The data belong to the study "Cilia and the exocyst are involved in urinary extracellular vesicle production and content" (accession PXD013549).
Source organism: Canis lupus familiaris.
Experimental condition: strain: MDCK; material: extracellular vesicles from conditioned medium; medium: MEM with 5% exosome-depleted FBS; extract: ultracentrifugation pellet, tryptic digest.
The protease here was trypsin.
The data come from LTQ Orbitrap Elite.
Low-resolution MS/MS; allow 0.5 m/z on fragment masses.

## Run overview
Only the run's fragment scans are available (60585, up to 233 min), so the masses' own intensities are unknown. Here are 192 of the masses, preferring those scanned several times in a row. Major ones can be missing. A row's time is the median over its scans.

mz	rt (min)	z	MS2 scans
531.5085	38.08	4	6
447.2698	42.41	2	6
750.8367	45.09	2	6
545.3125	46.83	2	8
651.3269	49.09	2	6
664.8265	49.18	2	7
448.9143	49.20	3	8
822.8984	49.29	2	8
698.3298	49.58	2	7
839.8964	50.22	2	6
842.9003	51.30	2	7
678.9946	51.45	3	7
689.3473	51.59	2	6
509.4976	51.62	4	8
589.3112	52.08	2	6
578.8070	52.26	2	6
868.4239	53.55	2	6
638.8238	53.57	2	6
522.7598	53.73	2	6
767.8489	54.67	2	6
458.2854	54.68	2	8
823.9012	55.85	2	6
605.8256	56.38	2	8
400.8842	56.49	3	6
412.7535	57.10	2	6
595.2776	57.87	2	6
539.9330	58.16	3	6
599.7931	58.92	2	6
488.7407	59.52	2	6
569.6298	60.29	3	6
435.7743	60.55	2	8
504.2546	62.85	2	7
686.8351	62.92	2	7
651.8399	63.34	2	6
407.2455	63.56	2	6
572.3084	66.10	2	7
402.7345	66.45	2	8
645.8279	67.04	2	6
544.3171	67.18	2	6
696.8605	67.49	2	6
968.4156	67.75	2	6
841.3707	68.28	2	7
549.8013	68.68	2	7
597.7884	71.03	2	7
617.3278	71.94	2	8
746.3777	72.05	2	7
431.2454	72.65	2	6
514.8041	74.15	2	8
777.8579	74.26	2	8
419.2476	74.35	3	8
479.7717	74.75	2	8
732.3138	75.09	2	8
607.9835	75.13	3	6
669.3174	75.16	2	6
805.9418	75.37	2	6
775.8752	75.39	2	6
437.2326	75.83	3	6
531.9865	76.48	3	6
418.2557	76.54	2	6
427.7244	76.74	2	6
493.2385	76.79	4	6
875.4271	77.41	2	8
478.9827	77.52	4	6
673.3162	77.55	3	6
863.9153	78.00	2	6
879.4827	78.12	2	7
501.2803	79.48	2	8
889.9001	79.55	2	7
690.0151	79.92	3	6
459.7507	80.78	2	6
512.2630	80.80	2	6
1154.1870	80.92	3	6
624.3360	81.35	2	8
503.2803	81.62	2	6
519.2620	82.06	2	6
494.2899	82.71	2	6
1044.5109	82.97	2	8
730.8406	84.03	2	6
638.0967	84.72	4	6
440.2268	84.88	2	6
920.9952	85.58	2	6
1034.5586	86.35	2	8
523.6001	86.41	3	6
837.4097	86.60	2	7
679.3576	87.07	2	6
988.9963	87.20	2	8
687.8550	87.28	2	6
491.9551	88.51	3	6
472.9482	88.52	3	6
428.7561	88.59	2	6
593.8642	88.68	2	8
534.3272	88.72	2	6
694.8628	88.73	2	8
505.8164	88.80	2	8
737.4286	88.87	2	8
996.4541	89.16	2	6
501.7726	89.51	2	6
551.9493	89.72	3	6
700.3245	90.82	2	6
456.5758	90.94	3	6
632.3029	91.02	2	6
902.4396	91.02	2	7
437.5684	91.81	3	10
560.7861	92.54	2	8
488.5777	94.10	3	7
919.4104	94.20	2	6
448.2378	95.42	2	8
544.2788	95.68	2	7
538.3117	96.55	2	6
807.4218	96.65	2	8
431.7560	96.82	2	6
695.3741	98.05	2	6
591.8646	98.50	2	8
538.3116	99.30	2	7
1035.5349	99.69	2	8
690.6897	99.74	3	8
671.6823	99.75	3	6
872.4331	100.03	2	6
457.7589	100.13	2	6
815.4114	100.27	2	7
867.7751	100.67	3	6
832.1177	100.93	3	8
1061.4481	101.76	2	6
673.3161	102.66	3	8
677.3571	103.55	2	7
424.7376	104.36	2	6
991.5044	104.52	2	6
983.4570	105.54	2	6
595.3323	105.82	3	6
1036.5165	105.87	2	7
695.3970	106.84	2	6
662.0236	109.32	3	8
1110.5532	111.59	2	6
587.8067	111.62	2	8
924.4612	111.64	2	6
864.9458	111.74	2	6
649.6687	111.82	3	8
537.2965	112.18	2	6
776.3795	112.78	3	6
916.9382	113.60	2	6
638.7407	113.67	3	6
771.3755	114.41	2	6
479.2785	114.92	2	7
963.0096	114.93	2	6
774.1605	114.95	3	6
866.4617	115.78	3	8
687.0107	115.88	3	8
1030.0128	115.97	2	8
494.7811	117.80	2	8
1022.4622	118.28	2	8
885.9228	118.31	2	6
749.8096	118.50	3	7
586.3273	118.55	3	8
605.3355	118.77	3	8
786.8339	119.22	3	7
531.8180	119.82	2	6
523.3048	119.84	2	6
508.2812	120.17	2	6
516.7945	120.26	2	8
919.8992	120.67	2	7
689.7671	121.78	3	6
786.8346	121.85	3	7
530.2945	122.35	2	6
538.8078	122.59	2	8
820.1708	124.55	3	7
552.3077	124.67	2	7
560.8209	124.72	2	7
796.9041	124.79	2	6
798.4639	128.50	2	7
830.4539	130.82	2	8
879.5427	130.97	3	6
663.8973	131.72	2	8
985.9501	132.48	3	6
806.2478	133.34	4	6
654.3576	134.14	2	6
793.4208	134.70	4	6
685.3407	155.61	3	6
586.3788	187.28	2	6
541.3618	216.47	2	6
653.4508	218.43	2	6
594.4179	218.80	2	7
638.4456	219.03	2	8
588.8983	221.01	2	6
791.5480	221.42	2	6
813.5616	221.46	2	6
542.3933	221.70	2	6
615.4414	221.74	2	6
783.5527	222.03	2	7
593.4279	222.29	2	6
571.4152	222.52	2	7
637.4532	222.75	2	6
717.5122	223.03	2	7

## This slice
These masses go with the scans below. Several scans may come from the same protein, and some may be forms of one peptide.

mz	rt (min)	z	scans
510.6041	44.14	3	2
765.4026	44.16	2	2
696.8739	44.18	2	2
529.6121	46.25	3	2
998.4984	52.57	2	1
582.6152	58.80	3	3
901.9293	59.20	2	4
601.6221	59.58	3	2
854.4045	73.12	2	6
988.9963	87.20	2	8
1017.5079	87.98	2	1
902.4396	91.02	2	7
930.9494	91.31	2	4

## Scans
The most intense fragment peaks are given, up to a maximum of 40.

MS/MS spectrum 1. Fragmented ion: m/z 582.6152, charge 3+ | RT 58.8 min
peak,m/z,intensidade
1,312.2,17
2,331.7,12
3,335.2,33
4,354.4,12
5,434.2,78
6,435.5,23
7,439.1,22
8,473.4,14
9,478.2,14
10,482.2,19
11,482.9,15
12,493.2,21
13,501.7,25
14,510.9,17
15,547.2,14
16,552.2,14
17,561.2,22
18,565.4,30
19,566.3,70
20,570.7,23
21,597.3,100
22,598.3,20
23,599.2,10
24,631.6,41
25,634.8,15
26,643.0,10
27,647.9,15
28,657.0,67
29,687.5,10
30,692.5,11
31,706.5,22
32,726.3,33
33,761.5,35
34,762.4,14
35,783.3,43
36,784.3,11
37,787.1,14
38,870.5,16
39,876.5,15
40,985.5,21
Suggested sequence: LHQVSPVDSGEYVC[Carbamidomethyl]R
Certainty: 99%
Could also be: n/a
From: Basement membrane-specific heparan sulfate proteoglycan core protein (A0A8C0RWF7)
Peak annotations:
mz,ion
597.3,y4
434.2,y3
566.3,b11-H2O^2+
657.0,b12^2+
783.3,y6
761.5,b7
726.3,y5
335.2,y2
565.4,b5
439.1,b8^2+
706.5,b13^2+
493.2,y8^2+
985.5,y8
598.3,y4 isotope
482.2,b9^2+
510.9,b10^2+
870.5,y7
634.8,y11^2+
647.9,b12-H2O^2+
876.5,b8
478.2,b4
762.4,b7 isotope
473.4,b9-H2O^2+
547.2,b5-H2O
331.7,b6^2+
784.3,y6 isotope

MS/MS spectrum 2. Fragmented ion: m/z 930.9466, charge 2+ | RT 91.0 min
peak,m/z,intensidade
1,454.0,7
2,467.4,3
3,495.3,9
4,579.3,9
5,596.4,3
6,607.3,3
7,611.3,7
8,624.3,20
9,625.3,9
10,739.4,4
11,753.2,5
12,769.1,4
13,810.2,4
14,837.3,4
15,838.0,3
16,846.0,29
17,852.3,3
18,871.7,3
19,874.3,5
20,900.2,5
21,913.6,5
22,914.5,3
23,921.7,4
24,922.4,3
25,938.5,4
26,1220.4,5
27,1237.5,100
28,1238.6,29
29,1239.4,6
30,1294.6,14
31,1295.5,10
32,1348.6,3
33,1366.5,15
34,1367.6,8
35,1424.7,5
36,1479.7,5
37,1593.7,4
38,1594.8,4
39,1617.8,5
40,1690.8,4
Suggested sequence: [Carbamidomethyl]-LPNIEPSDQAQYLC[Carbamidomethyl]R
Certainty: 85%
Could also be: n/a
From: Basement membrane-specific heparan sulfate proteoglycan core protein (A0A8C0RWF7)
Peak annotations:
mz,ion
1237.5,y10
1238.6,y10 isotope
846.0,y14^2+
624.3,b5
1366.5,y11
625.3,b5 isotope
495.3,b4
1367.6,y11 isotope
611.3,y4
1479.7,y12
1220.4,y10-NH3
1593.7,y13
938.5,y7
1690.8,y14
739.4,y5
1594.8,y13 isotope
596.4,a5
467.4,a4
1348.6,y11-H2O
607.3,b5-NH3

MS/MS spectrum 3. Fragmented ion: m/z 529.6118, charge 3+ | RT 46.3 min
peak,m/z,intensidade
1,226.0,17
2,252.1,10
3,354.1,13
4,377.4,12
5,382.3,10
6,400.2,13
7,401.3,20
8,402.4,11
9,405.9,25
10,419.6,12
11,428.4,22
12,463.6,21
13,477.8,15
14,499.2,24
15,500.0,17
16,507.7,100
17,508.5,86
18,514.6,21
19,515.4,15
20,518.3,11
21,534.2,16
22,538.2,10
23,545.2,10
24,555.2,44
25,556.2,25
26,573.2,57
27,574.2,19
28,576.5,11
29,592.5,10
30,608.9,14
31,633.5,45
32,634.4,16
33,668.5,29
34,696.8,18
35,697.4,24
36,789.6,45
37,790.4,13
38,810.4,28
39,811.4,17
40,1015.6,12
Suggested sequence: [Carbamidomethyl]-HGPSHPQGVVYPVR
Certainty: 70%
Could also be: H[Carbamidomethyl]GPSHPQGVVYPVR (confidence 20%)
From: Basement membrane-specific heparan sulfate proteoglycan core protein (A0A8C0RWF7)
Peak annotations, taking the likeliest candidate:
mz,ion
507.7,y9^2+
573.2,b5
789.6,y7
633.5,y5
555.2,b5-H2O
668.5,y12^2+
428.4,b8^2+
574.2,b5 isotope
696.8,y13^2+
534.2,y4
634.4,y5 isotope
477.8,b9^2+
608.9,b11^2+
790.4,y7 isotope
354.1,y3-NH3
576.5,y10^2+
518.3,b10-H2O^2+
252.1,b2
545.2,a5

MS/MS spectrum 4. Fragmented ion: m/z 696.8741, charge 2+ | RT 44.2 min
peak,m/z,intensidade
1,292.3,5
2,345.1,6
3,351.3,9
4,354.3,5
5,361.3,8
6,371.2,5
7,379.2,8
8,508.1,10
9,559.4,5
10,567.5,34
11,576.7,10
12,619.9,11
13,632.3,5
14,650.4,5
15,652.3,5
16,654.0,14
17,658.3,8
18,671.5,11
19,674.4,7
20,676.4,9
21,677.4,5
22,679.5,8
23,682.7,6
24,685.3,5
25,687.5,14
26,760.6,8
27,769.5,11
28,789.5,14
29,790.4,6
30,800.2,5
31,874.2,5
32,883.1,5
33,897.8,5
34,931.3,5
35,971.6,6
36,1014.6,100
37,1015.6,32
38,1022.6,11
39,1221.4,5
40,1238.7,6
Suggested sequence: GPSHPQGVVYPVR
Certainty: 99%
Could also be: n/a
From: Basement membrane-specific heparan sulfate proteoglycan core protein (A0A8C0RWF7)
Peak annotations:
mz,ion
1014.6,y9
1015.6,y9 isotope
789.5,y7
1022.6,b10
619.9,y11^2+
508.1,y9^2+
576.7,y10^2+
351.3,a4
760.6,b8
361.3,b4-H2O
379.2,b4
790.4,y7 isotope
1238.7,y11
371.2,y3
354.3,y3-NH3

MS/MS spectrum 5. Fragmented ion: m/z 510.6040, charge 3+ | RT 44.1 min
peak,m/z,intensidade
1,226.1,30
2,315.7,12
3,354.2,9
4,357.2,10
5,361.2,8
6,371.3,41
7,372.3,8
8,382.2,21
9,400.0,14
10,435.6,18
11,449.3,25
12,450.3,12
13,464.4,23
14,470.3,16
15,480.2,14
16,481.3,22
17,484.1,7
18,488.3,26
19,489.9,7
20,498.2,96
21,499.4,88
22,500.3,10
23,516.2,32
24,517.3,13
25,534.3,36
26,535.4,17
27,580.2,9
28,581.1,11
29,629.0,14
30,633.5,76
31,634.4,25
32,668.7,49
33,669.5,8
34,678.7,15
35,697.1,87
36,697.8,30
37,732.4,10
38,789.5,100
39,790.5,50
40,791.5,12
Against scan 4, the neutral mass is about 137.06 Da heavier. The peaks in common include that scan's y3 and y7. Shifted by that mass: scan 4's b4 to 516.2 (b5 here).
Suggested sequence: HGPSHPQGVVYPVR
Certainty: 99%
Could also be: n/a
From: Basement membrane-specific heparan sulfate proteoglycan core protein (A0A8C0RWF7)
Peak annotations:
mz,ion
789.5,y7
697.1,y13^2+
633.5,y5
790.5,y7 isotope
668.7,y12^2+
371.3,y3
534.3,y4
516.2,b5
488.3,a5
634.4,y5 isotope
449.3,b9^2+
535.4,y4 isotope
678.7,b13^2+
400.0,b8^2+
629.0,b12^2+
732.4,y6
580.2,b11^2+
354.2,y3-NH3
372.3,y3 isotope
361.2,b4-H2O
489.9,b10-H2O^2+

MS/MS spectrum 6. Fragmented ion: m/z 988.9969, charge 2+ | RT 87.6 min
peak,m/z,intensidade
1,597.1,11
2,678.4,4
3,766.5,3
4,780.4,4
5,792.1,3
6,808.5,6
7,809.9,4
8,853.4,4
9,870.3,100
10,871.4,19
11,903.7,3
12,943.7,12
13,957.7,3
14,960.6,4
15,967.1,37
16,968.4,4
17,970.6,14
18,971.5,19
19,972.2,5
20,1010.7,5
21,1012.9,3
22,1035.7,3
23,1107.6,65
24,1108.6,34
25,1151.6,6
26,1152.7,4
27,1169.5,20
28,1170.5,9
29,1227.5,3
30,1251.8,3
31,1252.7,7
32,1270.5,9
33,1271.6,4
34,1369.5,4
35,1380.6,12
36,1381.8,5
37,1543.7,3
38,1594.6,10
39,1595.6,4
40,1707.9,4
Suggested sequence: LRLPQVTPSDSGEYVC[Carbamidomethyl]R
Certainty: 99%
Could also be: n/a
From: Basement membrane-specific heparan sulfate proteoglycan core protein (A0A8C0RWF7)
Peak annotations:
mz,ion
870.3,y7
1107.6,b10
1108.6,b10 isotope
1169.5,y10
871.4,y7 isotope
1380.6,b13
597.1,y4
1594.6,y14
1270.5,y11
1170.5,y10 isotope
808.5,b7
1381.8,b13 isotope
1595.6,y14 isotope
1369.5,y12
1707.9,y15
853.4,y7-NH3
1271.6,y11 isotope
780.4,a7
1543.7,b14

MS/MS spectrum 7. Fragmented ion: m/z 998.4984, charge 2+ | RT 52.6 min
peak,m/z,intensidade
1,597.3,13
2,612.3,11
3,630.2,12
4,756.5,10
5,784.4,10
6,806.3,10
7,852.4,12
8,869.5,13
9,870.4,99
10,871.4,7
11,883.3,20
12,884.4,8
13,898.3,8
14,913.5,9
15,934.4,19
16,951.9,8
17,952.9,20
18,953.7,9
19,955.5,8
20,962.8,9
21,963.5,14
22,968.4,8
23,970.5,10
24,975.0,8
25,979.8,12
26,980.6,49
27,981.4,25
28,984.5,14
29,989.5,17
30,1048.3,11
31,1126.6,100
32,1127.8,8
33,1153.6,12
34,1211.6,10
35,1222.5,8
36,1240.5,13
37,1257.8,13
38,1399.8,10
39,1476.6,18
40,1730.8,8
Suggested sequence: LRLHHVSPADSGEYVC[Carbamidomethyl]R
Certainty: 90%
Could also be: n/a
From: Basement membrane-specific heparan sulfate proteoglycan core protein (A0A8C0RWF7)
Peak annotations:
mz,ion
1126.6,b10
870.4,y7
1476.6,y13
989.5,prec-H2O^2+
597.3,y4
1240.5,y11
852.4,y7-H2O
1153.6,y10
756.5,b6
1399.8,b13
1127.8,b10 isotope
1222.5,y11-H2O
968.4,y8-NH3
871.4,y7 isotope

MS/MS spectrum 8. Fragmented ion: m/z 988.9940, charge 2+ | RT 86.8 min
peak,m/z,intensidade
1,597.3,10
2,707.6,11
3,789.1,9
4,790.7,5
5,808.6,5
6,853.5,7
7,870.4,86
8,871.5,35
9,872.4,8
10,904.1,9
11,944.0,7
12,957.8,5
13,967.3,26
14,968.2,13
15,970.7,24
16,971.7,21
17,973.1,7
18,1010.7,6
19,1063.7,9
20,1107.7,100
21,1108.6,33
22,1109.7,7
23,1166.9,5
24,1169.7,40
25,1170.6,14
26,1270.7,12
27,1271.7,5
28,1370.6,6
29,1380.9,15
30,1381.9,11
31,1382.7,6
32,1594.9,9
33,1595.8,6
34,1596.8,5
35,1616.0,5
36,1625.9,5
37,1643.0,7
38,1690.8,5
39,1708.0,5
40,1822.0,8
The same precursor as scan 6. Recurring here: scan 6's b10, b13, y4, y7, y10, y11, y14 and y15.
Suggested sequence: LRLPQVTPSDSGEYVC[Carbamidomethyl]R
Certainty: 90%
Could also be: n/a
From: Basement membrane-specific heparan sulfate proteoglycan core protein (A0A8C0RWF7)
Peak annotations:
mz,ion
1107.7,b10
870.4,y7
1169.7,y10
871.5,y7 isotope
1108.6,b10 isotope
1380.9,b13
1170.6,y10 isotope
1270.7,y11
1381.9,b13 isotope
707.6,b6
597.3,y4
789.1,y14-H2O^2+
1594.9,y14
853.5,y7-NH3
1643.0,b15
1595.8,y14 isotope
808.6,b7
1708.0,y15
1690.8,y15-NH3
790.7,b7-H2O
1271.7,y11 isotope
1625.9,b15-NH3

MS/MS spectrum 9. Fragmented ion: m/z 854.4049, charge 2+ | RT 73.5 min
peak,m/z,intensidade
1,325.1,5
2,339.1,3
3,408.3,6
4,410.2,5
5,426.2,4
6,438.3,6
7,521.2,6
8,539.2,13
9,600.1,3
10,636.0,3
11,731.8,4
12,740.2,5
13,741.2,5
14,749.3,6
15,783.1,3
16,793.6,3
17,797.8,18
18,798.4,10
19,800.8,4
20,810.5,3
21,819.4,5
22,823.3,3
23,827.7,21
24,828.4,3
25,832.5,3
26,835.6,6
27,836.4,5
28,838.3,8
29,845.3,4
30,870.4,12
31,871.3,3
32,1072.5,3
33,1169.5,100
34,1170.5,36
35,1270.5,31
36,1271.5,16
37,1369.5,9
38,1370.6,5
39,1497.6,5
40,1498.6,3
Compared with scan 8, the neutral mass is about 269.18 Da lighter. The peaks in common include scan 8's y7, y10 and y11. Moved by the same mass: that scan's b6 to 438.3 (b4 here), b7 to 539.2 (b5 here), b10 to 838.3 (b8 here).
Suggested sequence: LPQVTPSDSGEYVC[Carbamidomethyl]R
Certainty: 99%
Could also be: n/a
From: Basement membrane-specific heparan sulfate proteoglycan core protein (A0A8C0RWF7)
Peak annotations:
mz,ion
1169.5,y10
1170.5,y10 isotope
1270.5,y11
797.8,y14^2+
1271.5,y11 isotope
539.2,b5
870.4,y7
1369.5,y12
838.3,b8
438.3,b4
749.3,y13^2+
521.2,b5-H2O
1497.6,y13
1370.6,y12 isotope
740.2,y13-H2O^2+
410.2,a4
845.3,prec-H2O^2+
1498.6,y13 isotope
871.3,y7 isotope
339.1,b3
1072.5,y9

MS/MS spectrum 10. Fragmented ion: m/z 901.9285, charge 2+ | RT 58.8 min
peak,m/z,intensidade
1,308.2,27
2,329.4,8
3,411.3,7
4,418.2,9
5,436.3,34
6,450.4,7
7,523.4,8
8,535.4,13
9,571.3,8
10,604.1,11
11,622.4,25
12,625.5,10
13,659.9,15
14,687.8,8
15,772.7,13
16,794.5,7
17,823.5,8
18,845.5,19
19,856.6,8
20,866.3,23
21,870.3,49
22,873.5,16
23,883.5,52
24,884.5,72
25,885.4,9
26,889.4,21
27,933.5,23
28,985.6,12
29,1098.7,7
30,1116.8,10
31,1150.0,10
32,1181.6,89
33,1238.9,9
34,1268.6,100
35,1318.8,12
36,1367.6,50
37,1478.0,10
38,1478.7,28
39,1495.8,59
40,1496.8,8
Compared with scan 1, the neutral mass is about 57.02 Da heavier. The peaks in common include that scan's y7 and y8. Shifted by that mass: scan 1's b4 to 535.4, b5 to 622.4, b8 to 933.5.
Suggested sequence: LH[Carbamidomethyl]QVSPVDSGEYVC[Carbamidomethyl]R
Certainty: 70%
Could also be: [Carbamidomethyl]-LHQVSPVDSGEYVC[Carbamidomethyl]R (confidence 5%)
From: Basement membrane-specific heparan sulfate proteoglycan core protein (A0A8C0RWF7), if the peptide is right
Peak annotations, taking the likeliest candidate:
mz,ion
1268.6,y11
1181.6,y10
1495.8,y13
1367.6,y12
870.3,y7
436.3,b3
1478.7,y13-NH3
308.2,b2
622.4,b5
933.5,b8
845.5,y14^2+
535.4,b4
985.6,y8
604.1,b11^2+
418.2,b3-H2O
1496.8,y13 isotope

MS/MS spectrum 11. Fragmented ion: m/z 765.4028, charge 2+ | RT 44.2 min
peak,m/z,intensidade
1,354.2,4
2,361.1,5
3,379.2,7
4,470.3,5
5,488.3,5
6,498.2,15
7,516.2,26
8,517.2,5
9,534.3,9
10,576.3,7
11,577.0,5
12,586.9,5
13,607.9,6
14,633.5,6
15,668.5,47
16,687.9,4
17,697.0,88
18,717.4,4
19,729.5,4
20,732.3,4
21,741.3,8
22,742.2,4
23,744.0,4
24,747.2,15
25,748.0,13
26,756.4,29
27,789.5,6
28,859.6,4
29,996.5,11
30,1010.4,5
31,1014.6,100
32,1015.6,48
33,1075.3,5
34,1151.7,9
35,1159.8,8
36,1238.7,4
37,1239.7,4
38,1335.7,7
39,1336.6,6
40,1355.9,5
The same neutral mass as scan 5, in a different charge state and at about the same time. Recurring here: that scan's b5, y4, y5, y6, y7, y12^2+ and y13^2+.
Suggested sequence: HGPSHPQGVVYPVR
Certainty: 99%
Could also be: n/a
From: Basement membrane-specific heparan sulfate proteoglycan core protein (A0A8C0RWF7)
Peak annotations:
mz,ion
1014.6,y9
697.0,y13^2+
1015.6,y9 isotope
668.5,y12^2+
756.4,prec-H2O^2+
516.2,b5
498.2,b5-H2O
996.5,b10
1151.7,y10
534.3,y4
1159.8,b11
741.3,b7
1335.7,y12
576.3,y10^2+
379.2,b4
789.5,y7
633.5,y5
1336.6,y12 isotope
1355.9,b13
361.1,b4-H2O
488.3,a5
742.2,b7 isotope
687.9,y13-H2O^2+
354.2,y3-NH3
732.3,y6

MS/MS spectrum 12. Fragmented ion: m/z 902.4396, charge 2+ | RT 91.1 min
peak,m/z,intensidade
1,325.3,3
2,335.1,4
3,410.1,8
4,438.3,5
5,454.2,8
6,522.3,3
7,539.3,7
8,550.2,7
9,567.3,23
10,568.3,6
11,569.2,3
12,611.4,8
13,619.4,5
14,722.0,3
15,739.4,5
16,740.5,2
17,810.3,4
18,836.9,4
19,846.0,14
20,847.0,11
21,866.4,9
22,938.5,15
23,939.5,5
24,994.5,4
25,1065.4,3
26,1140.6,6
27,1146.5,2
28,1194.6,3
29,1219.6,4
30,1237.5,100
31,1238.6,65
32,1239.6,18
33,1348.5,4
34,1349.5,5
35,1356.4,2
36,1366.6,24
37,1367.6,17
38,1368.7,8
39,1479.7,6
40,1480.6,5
Against scan 2, this peptide measures about 57.01 Da lighter. Shared peaks include that scan's y4, y5, y7, y10, y11, y12 and y14^2+. Moved by the same mass: scan 2's b4 to 438.3, b5 to 567.3.
Suggested sequence: LPNIEPSDQAQYLC[Carbamidomethyl]R
Certainty: 99%
Could also be: n/a
From: Basement membrane-specific heparan sulfate proteoglycan core protein (A0A8C0RWF7)
Peak annotations:
mz,ion
1237.5,y10
1238.6,y10 isotope
1366.6,y11
567.3,b5
1367.6,y11 isotope
938.5,y7
846.0,y14^2+
866.4,b8
611.4,y4
539.3,a5
550.2,b5-NH3
1140.6,y9
568.3,b5 isotope
1479.7,y12
739.4,y5
939.5,y7 isotope
1349.5,y11-NH3
619.4,y10^2+
1480.6,y12 isotope
438.3,b4
810.3,y6
335.1,y2
836.9,y14-H2O^2+
1219.6,y10-H2O
994.5,b9
1348.5,y11-H2O
1065.4,b10
325.3,b3

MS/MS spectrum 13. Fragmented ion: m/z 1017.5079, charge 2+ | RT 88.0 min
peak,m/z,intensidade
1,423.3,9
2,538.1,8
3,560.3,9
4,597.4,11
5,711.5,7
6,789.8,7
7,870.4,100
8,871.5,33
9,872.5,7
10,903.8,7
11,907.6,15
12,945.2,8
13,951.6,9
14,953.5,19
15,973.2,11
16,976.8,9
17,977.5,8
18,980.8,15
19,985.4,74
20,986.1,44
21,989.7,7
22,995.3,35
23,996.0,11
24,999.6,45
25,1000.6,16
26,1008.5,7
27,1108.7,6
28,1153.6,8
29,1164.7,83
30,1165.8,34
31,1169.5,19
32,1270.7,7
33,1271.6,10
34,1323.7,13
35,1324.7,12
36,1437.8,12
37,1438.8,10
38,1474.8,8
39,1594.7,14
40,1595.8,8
Suggested sequence: [Carbamidomethyl]-LRLPQVTPSDSGEYVC[Carbamidomethyl]R
Certainty: 35%
Could also be: n/a
From: Basement membrane-specific heparan sulfate proteoglycan core protein (A0A8C0RWF7), if the peptide is right
Peak annotations:
mz,ion
870.4,y7
1164.7,b10
985.4,y8
1165.8,b10 isotope
871.5,y7 isotope
1169.5,y10
1594.7,y14
1437.8,b13
597.4,y4
1438.8,b13 isotope
423.3,b3-NH3
1595.8,y14 isotope
1270.7,y11
1008.5,prec-H2O^2+

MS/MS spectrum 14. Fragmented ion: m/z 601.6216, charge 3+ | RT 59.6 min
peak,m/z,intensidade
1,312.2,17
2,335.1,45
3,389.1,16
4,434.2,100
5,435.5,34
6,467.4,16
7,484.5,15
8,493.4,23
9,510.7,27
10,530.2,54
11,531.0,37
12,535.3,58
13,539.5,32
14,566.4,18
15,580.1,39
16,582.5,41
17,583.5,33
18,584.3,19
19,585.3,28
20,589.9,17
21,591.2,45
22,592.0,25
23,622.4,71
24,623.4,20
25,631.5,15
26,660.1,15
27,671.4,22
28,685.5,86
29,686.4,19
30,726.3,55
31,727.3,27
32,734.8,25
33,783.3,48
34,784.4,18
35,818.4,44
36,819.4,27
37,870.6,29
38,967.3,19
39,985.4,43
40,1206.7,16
Against scan 1, the neutral mass is about 57.02 Da heavier. Recurring here: that scan's y2, y3, y5, y6, y8 and y8^2+. Shifted by that mass, divided by the ion's charge: scan 1's b4 to 535.3, b5 to 622.4, b7 to 818.4, b8^2+ to 467.4, b9^2+ to 510.7.
Suggested sequence: [Carbamidomethyl]-LHQVSPVDSGEYVC[Carbamidomethyl]R
Certainty: 50%
Could also be: LH[Carbamidomethyl]QVSPVDSGEYVC[Carbamidomethyl]R (confidence 15%)
From: Basement membrane-specific heparan sulfate proteoglycan core protein (A0A8C0RWF7), if the peptide is right
Peak annotations, taking the likeliest candidate:
mz,ion
434.2,y3
685.5,b12^2+
622.4,b5
535.3,b4
726.3,y5
530.2,b10-H2O^2+
783.3,y6
591.2,y10^2+
335.1,y2
818.4,b7
985.4,y8
435.5,y7^2+
539.5,b10^2+
727.3,y5 isotope
819.4,b7 isotope
510.7,b9^2+
734.8,b13^2+
493.4,y8^2+
623.4,b5 isotope
784.4,y6 isotope
312.2,b5^2+
1206.7,b11
467.4,b8^2+

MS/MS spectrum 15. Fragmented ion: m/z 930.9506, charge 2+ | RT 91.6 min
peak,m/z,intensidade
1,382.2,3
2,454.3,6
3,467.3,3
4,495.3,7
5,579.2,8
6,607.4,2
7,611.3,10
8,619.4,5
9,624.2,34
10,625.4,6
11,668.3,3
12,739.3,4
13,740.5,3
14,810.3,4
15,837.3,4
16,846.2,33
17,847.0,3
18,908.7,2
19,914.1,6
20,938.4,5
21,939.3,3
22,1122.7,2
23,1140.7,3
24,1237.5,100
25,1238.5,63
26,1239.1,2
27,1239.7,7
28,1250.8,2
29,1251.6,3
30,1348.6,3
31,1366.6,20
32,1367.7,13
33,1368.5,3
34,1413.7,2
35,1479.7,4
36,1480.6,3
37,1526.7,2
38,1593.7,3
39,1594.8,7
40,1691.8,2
Same precursor as scan 2. Shared peaks include that scan's y4, y5, y7, y10, y11, y12, y13 and y14^2+.
Suggested sequence: [Carbamidomethyl]-LPNIEPSDQAQYLC[Carbamidomethyl]R
Certainty: 85%
Could also be: n/a
From: Basement membrane-specific heparan sulfate proteoglycan core protein (A0A8C0RWF7)
Peak annotations:
mz,ion
1237.5,y10
1238.5,y10 isotope
624.2,b5
846.2,y14^2+
1366.6,y11
1367.7,y11 isotope
611.3,y4
495.3,b4
625.4,b5 isotope
619.4,y10^2+
938.4,y7
810.3,y6
1479.7,y12
739.3,y5
467.3,a4
1480.6,y12 isotope
382.2,b3
1348.6,y11-H2O
1593.7,y13
939.3,y7 isotope
607.4,b5-NH3
1526.7,b13
1413.7,b12

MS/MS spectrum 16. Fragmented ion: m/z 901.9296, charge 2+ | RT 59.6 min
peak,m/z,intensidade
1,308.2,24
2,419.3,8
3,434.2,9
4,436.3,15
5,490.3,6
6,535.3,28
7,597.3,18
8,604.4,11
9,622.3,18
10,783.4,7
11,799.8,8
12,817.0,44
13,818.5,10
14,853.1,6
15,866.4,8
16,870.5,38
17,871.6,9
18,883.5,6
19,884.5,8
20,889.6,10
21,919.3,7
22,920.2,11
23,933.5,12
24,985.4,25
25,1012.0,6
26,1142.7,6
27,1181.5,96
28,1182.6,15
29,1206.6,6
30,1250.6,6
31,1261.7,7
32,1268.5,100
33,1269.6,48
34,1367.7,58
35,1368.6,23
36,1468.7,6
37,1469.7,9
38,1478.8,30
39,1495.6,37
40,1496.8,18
Against scan 1, this peptide measures about 57.02 Da heavier. The peaks in common include scan 1's y3, y4, y6, y7 and y8. Moved by the same mass: that scan's b4 to 535.3, b5 to 622.3, b7 to 818.5, b8 to 933.5.
Suggested sequence: [Carbamidomethyl]-LHQVSPVDSGEYVC[Carbamidomethyl]R
Certainty: 85%
Could also be: n/a
From: Basement membrane-specific heparan sulfate proteoglycan core protein (A0A8C0RWF7)
Peak annotations:
mz,ion
1268.5,y11
1181.5,y10
1367.7,y12
1269.6,y11 isotope
817.0,y14^2+
870.5,y7
1495.6,y13
1478.8,y13-NH3
535.3,b4
985.4,y8
308.2,b2
1368.6,y12 isotope
597.3,y4
622.3,b5
1496.8,y13 isotope
1182.6,y10 isotope
436.3,b3
933.5,b8
604.4,b5-H2O
818.5,b7
871.6,y7 isotope
434.2,y3
419.3,b3-NH3
783.4,y6
1206.6,b11
1250.6,y11-H2O
1468.7,b13

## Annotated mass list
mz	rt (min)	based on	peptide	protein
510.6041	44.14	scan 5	HGPSHPQGVVYPVR	Basement membrane-specific heparan sulfate proteoglycan core protein (A0A8C0RWF7)
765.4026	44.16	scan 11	HGPSHPQGVVYPVR	Basement membrane-specific heparan sulfate proteoglycan core protein (A0A8C0RWF7)
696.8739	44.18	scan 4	GPSHPQGVVYPVR	Basement membrane-specific heparan sulfate proteoglycan core protein (A0A8C0RWF7)
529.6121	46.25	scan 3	[Carbamidomethyl]-HGPSHPQGVVYPVR (site uncertain)	Basement membrane-specific heparan sulfate proteoglycan core protein (A0A8C0RWF7)
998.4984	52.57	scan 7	LRLHHVSPADSGEYVC[Carbamidomethyl]R	Basement membrane-specific heparan sulfate proteoglycan core protein (A0A8C0RWF7)
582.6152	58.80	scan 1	LHQVSPVDSGEYVC[Carbamidomethyl]R	Basement membrane-specific heparan sulfate proteoglycan core protein (A0A8C0RWF7)
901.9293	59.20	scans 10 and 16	[Carbamidomethyl]-LHQVSPVDSGEYVC[Carbamidomethyl]R	Basement membrane-specific heparan sulfate proteoglycan core protein (A0A8C0RWF7)
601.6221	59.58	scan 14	[Carbamidomethyl]-LHQVSPVDSGEYVC[Carbamidomethyl]R (uncertain)	Basement membrane-specific heparan sulfate proteoglycan core protein (A0A8C0RWF7), if the peptide is right
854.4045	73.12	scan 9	LPQVTPSDSGEYVC[Carbamidomethyl]R	Basement membrane-specific heparan sulfate proteoglycan core protein (A0A8C0RWF7)
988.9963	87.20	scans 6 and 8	LRLPQVTPSDSGEYVC[Carbamidomethyl]R	Basement membrane-specific heparan sulfate proteoglycan core protein (A0A8C0RWF7)
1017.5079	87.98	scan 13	[Carbamidomethyl]-LRLPQVTPSDSGEYVC[Carbamidomethyl]R (only a guess)	Basement membrane-specific heparan sulfate proteoglycan core protein (A0A8C0RWF7), if the peptide is right
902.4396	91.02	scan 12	LPNIEPSDQAQYLC[Carbamidomethyl]R	Basement membrane-specific heparan sulfate proteoglycan core protein (A0A8C0RWF7)
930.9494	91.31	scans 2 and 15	[Carbamidomethyl]-LPNIEPSDQAQYLC[Carbamidomethyl]R	Basement membrane-specific heparan sulfate proteoglycan core protein (A0A8C0RWF7)

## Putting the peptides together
- Scans 1, 2, 3, 4, 5, 6, 7, 8, 9, 11, 12, 15 and 16: 7 peptides of Basement membrane-specific heparan sulfate proteoglycan core protein (A0A8C0RWF7). These scans cover residues 1695-1709, 2082-2096, 2176-2192, 2212-2225 and 2664-2680 of its 4074 residues. Scans 10, 13 and 14 may belong here too.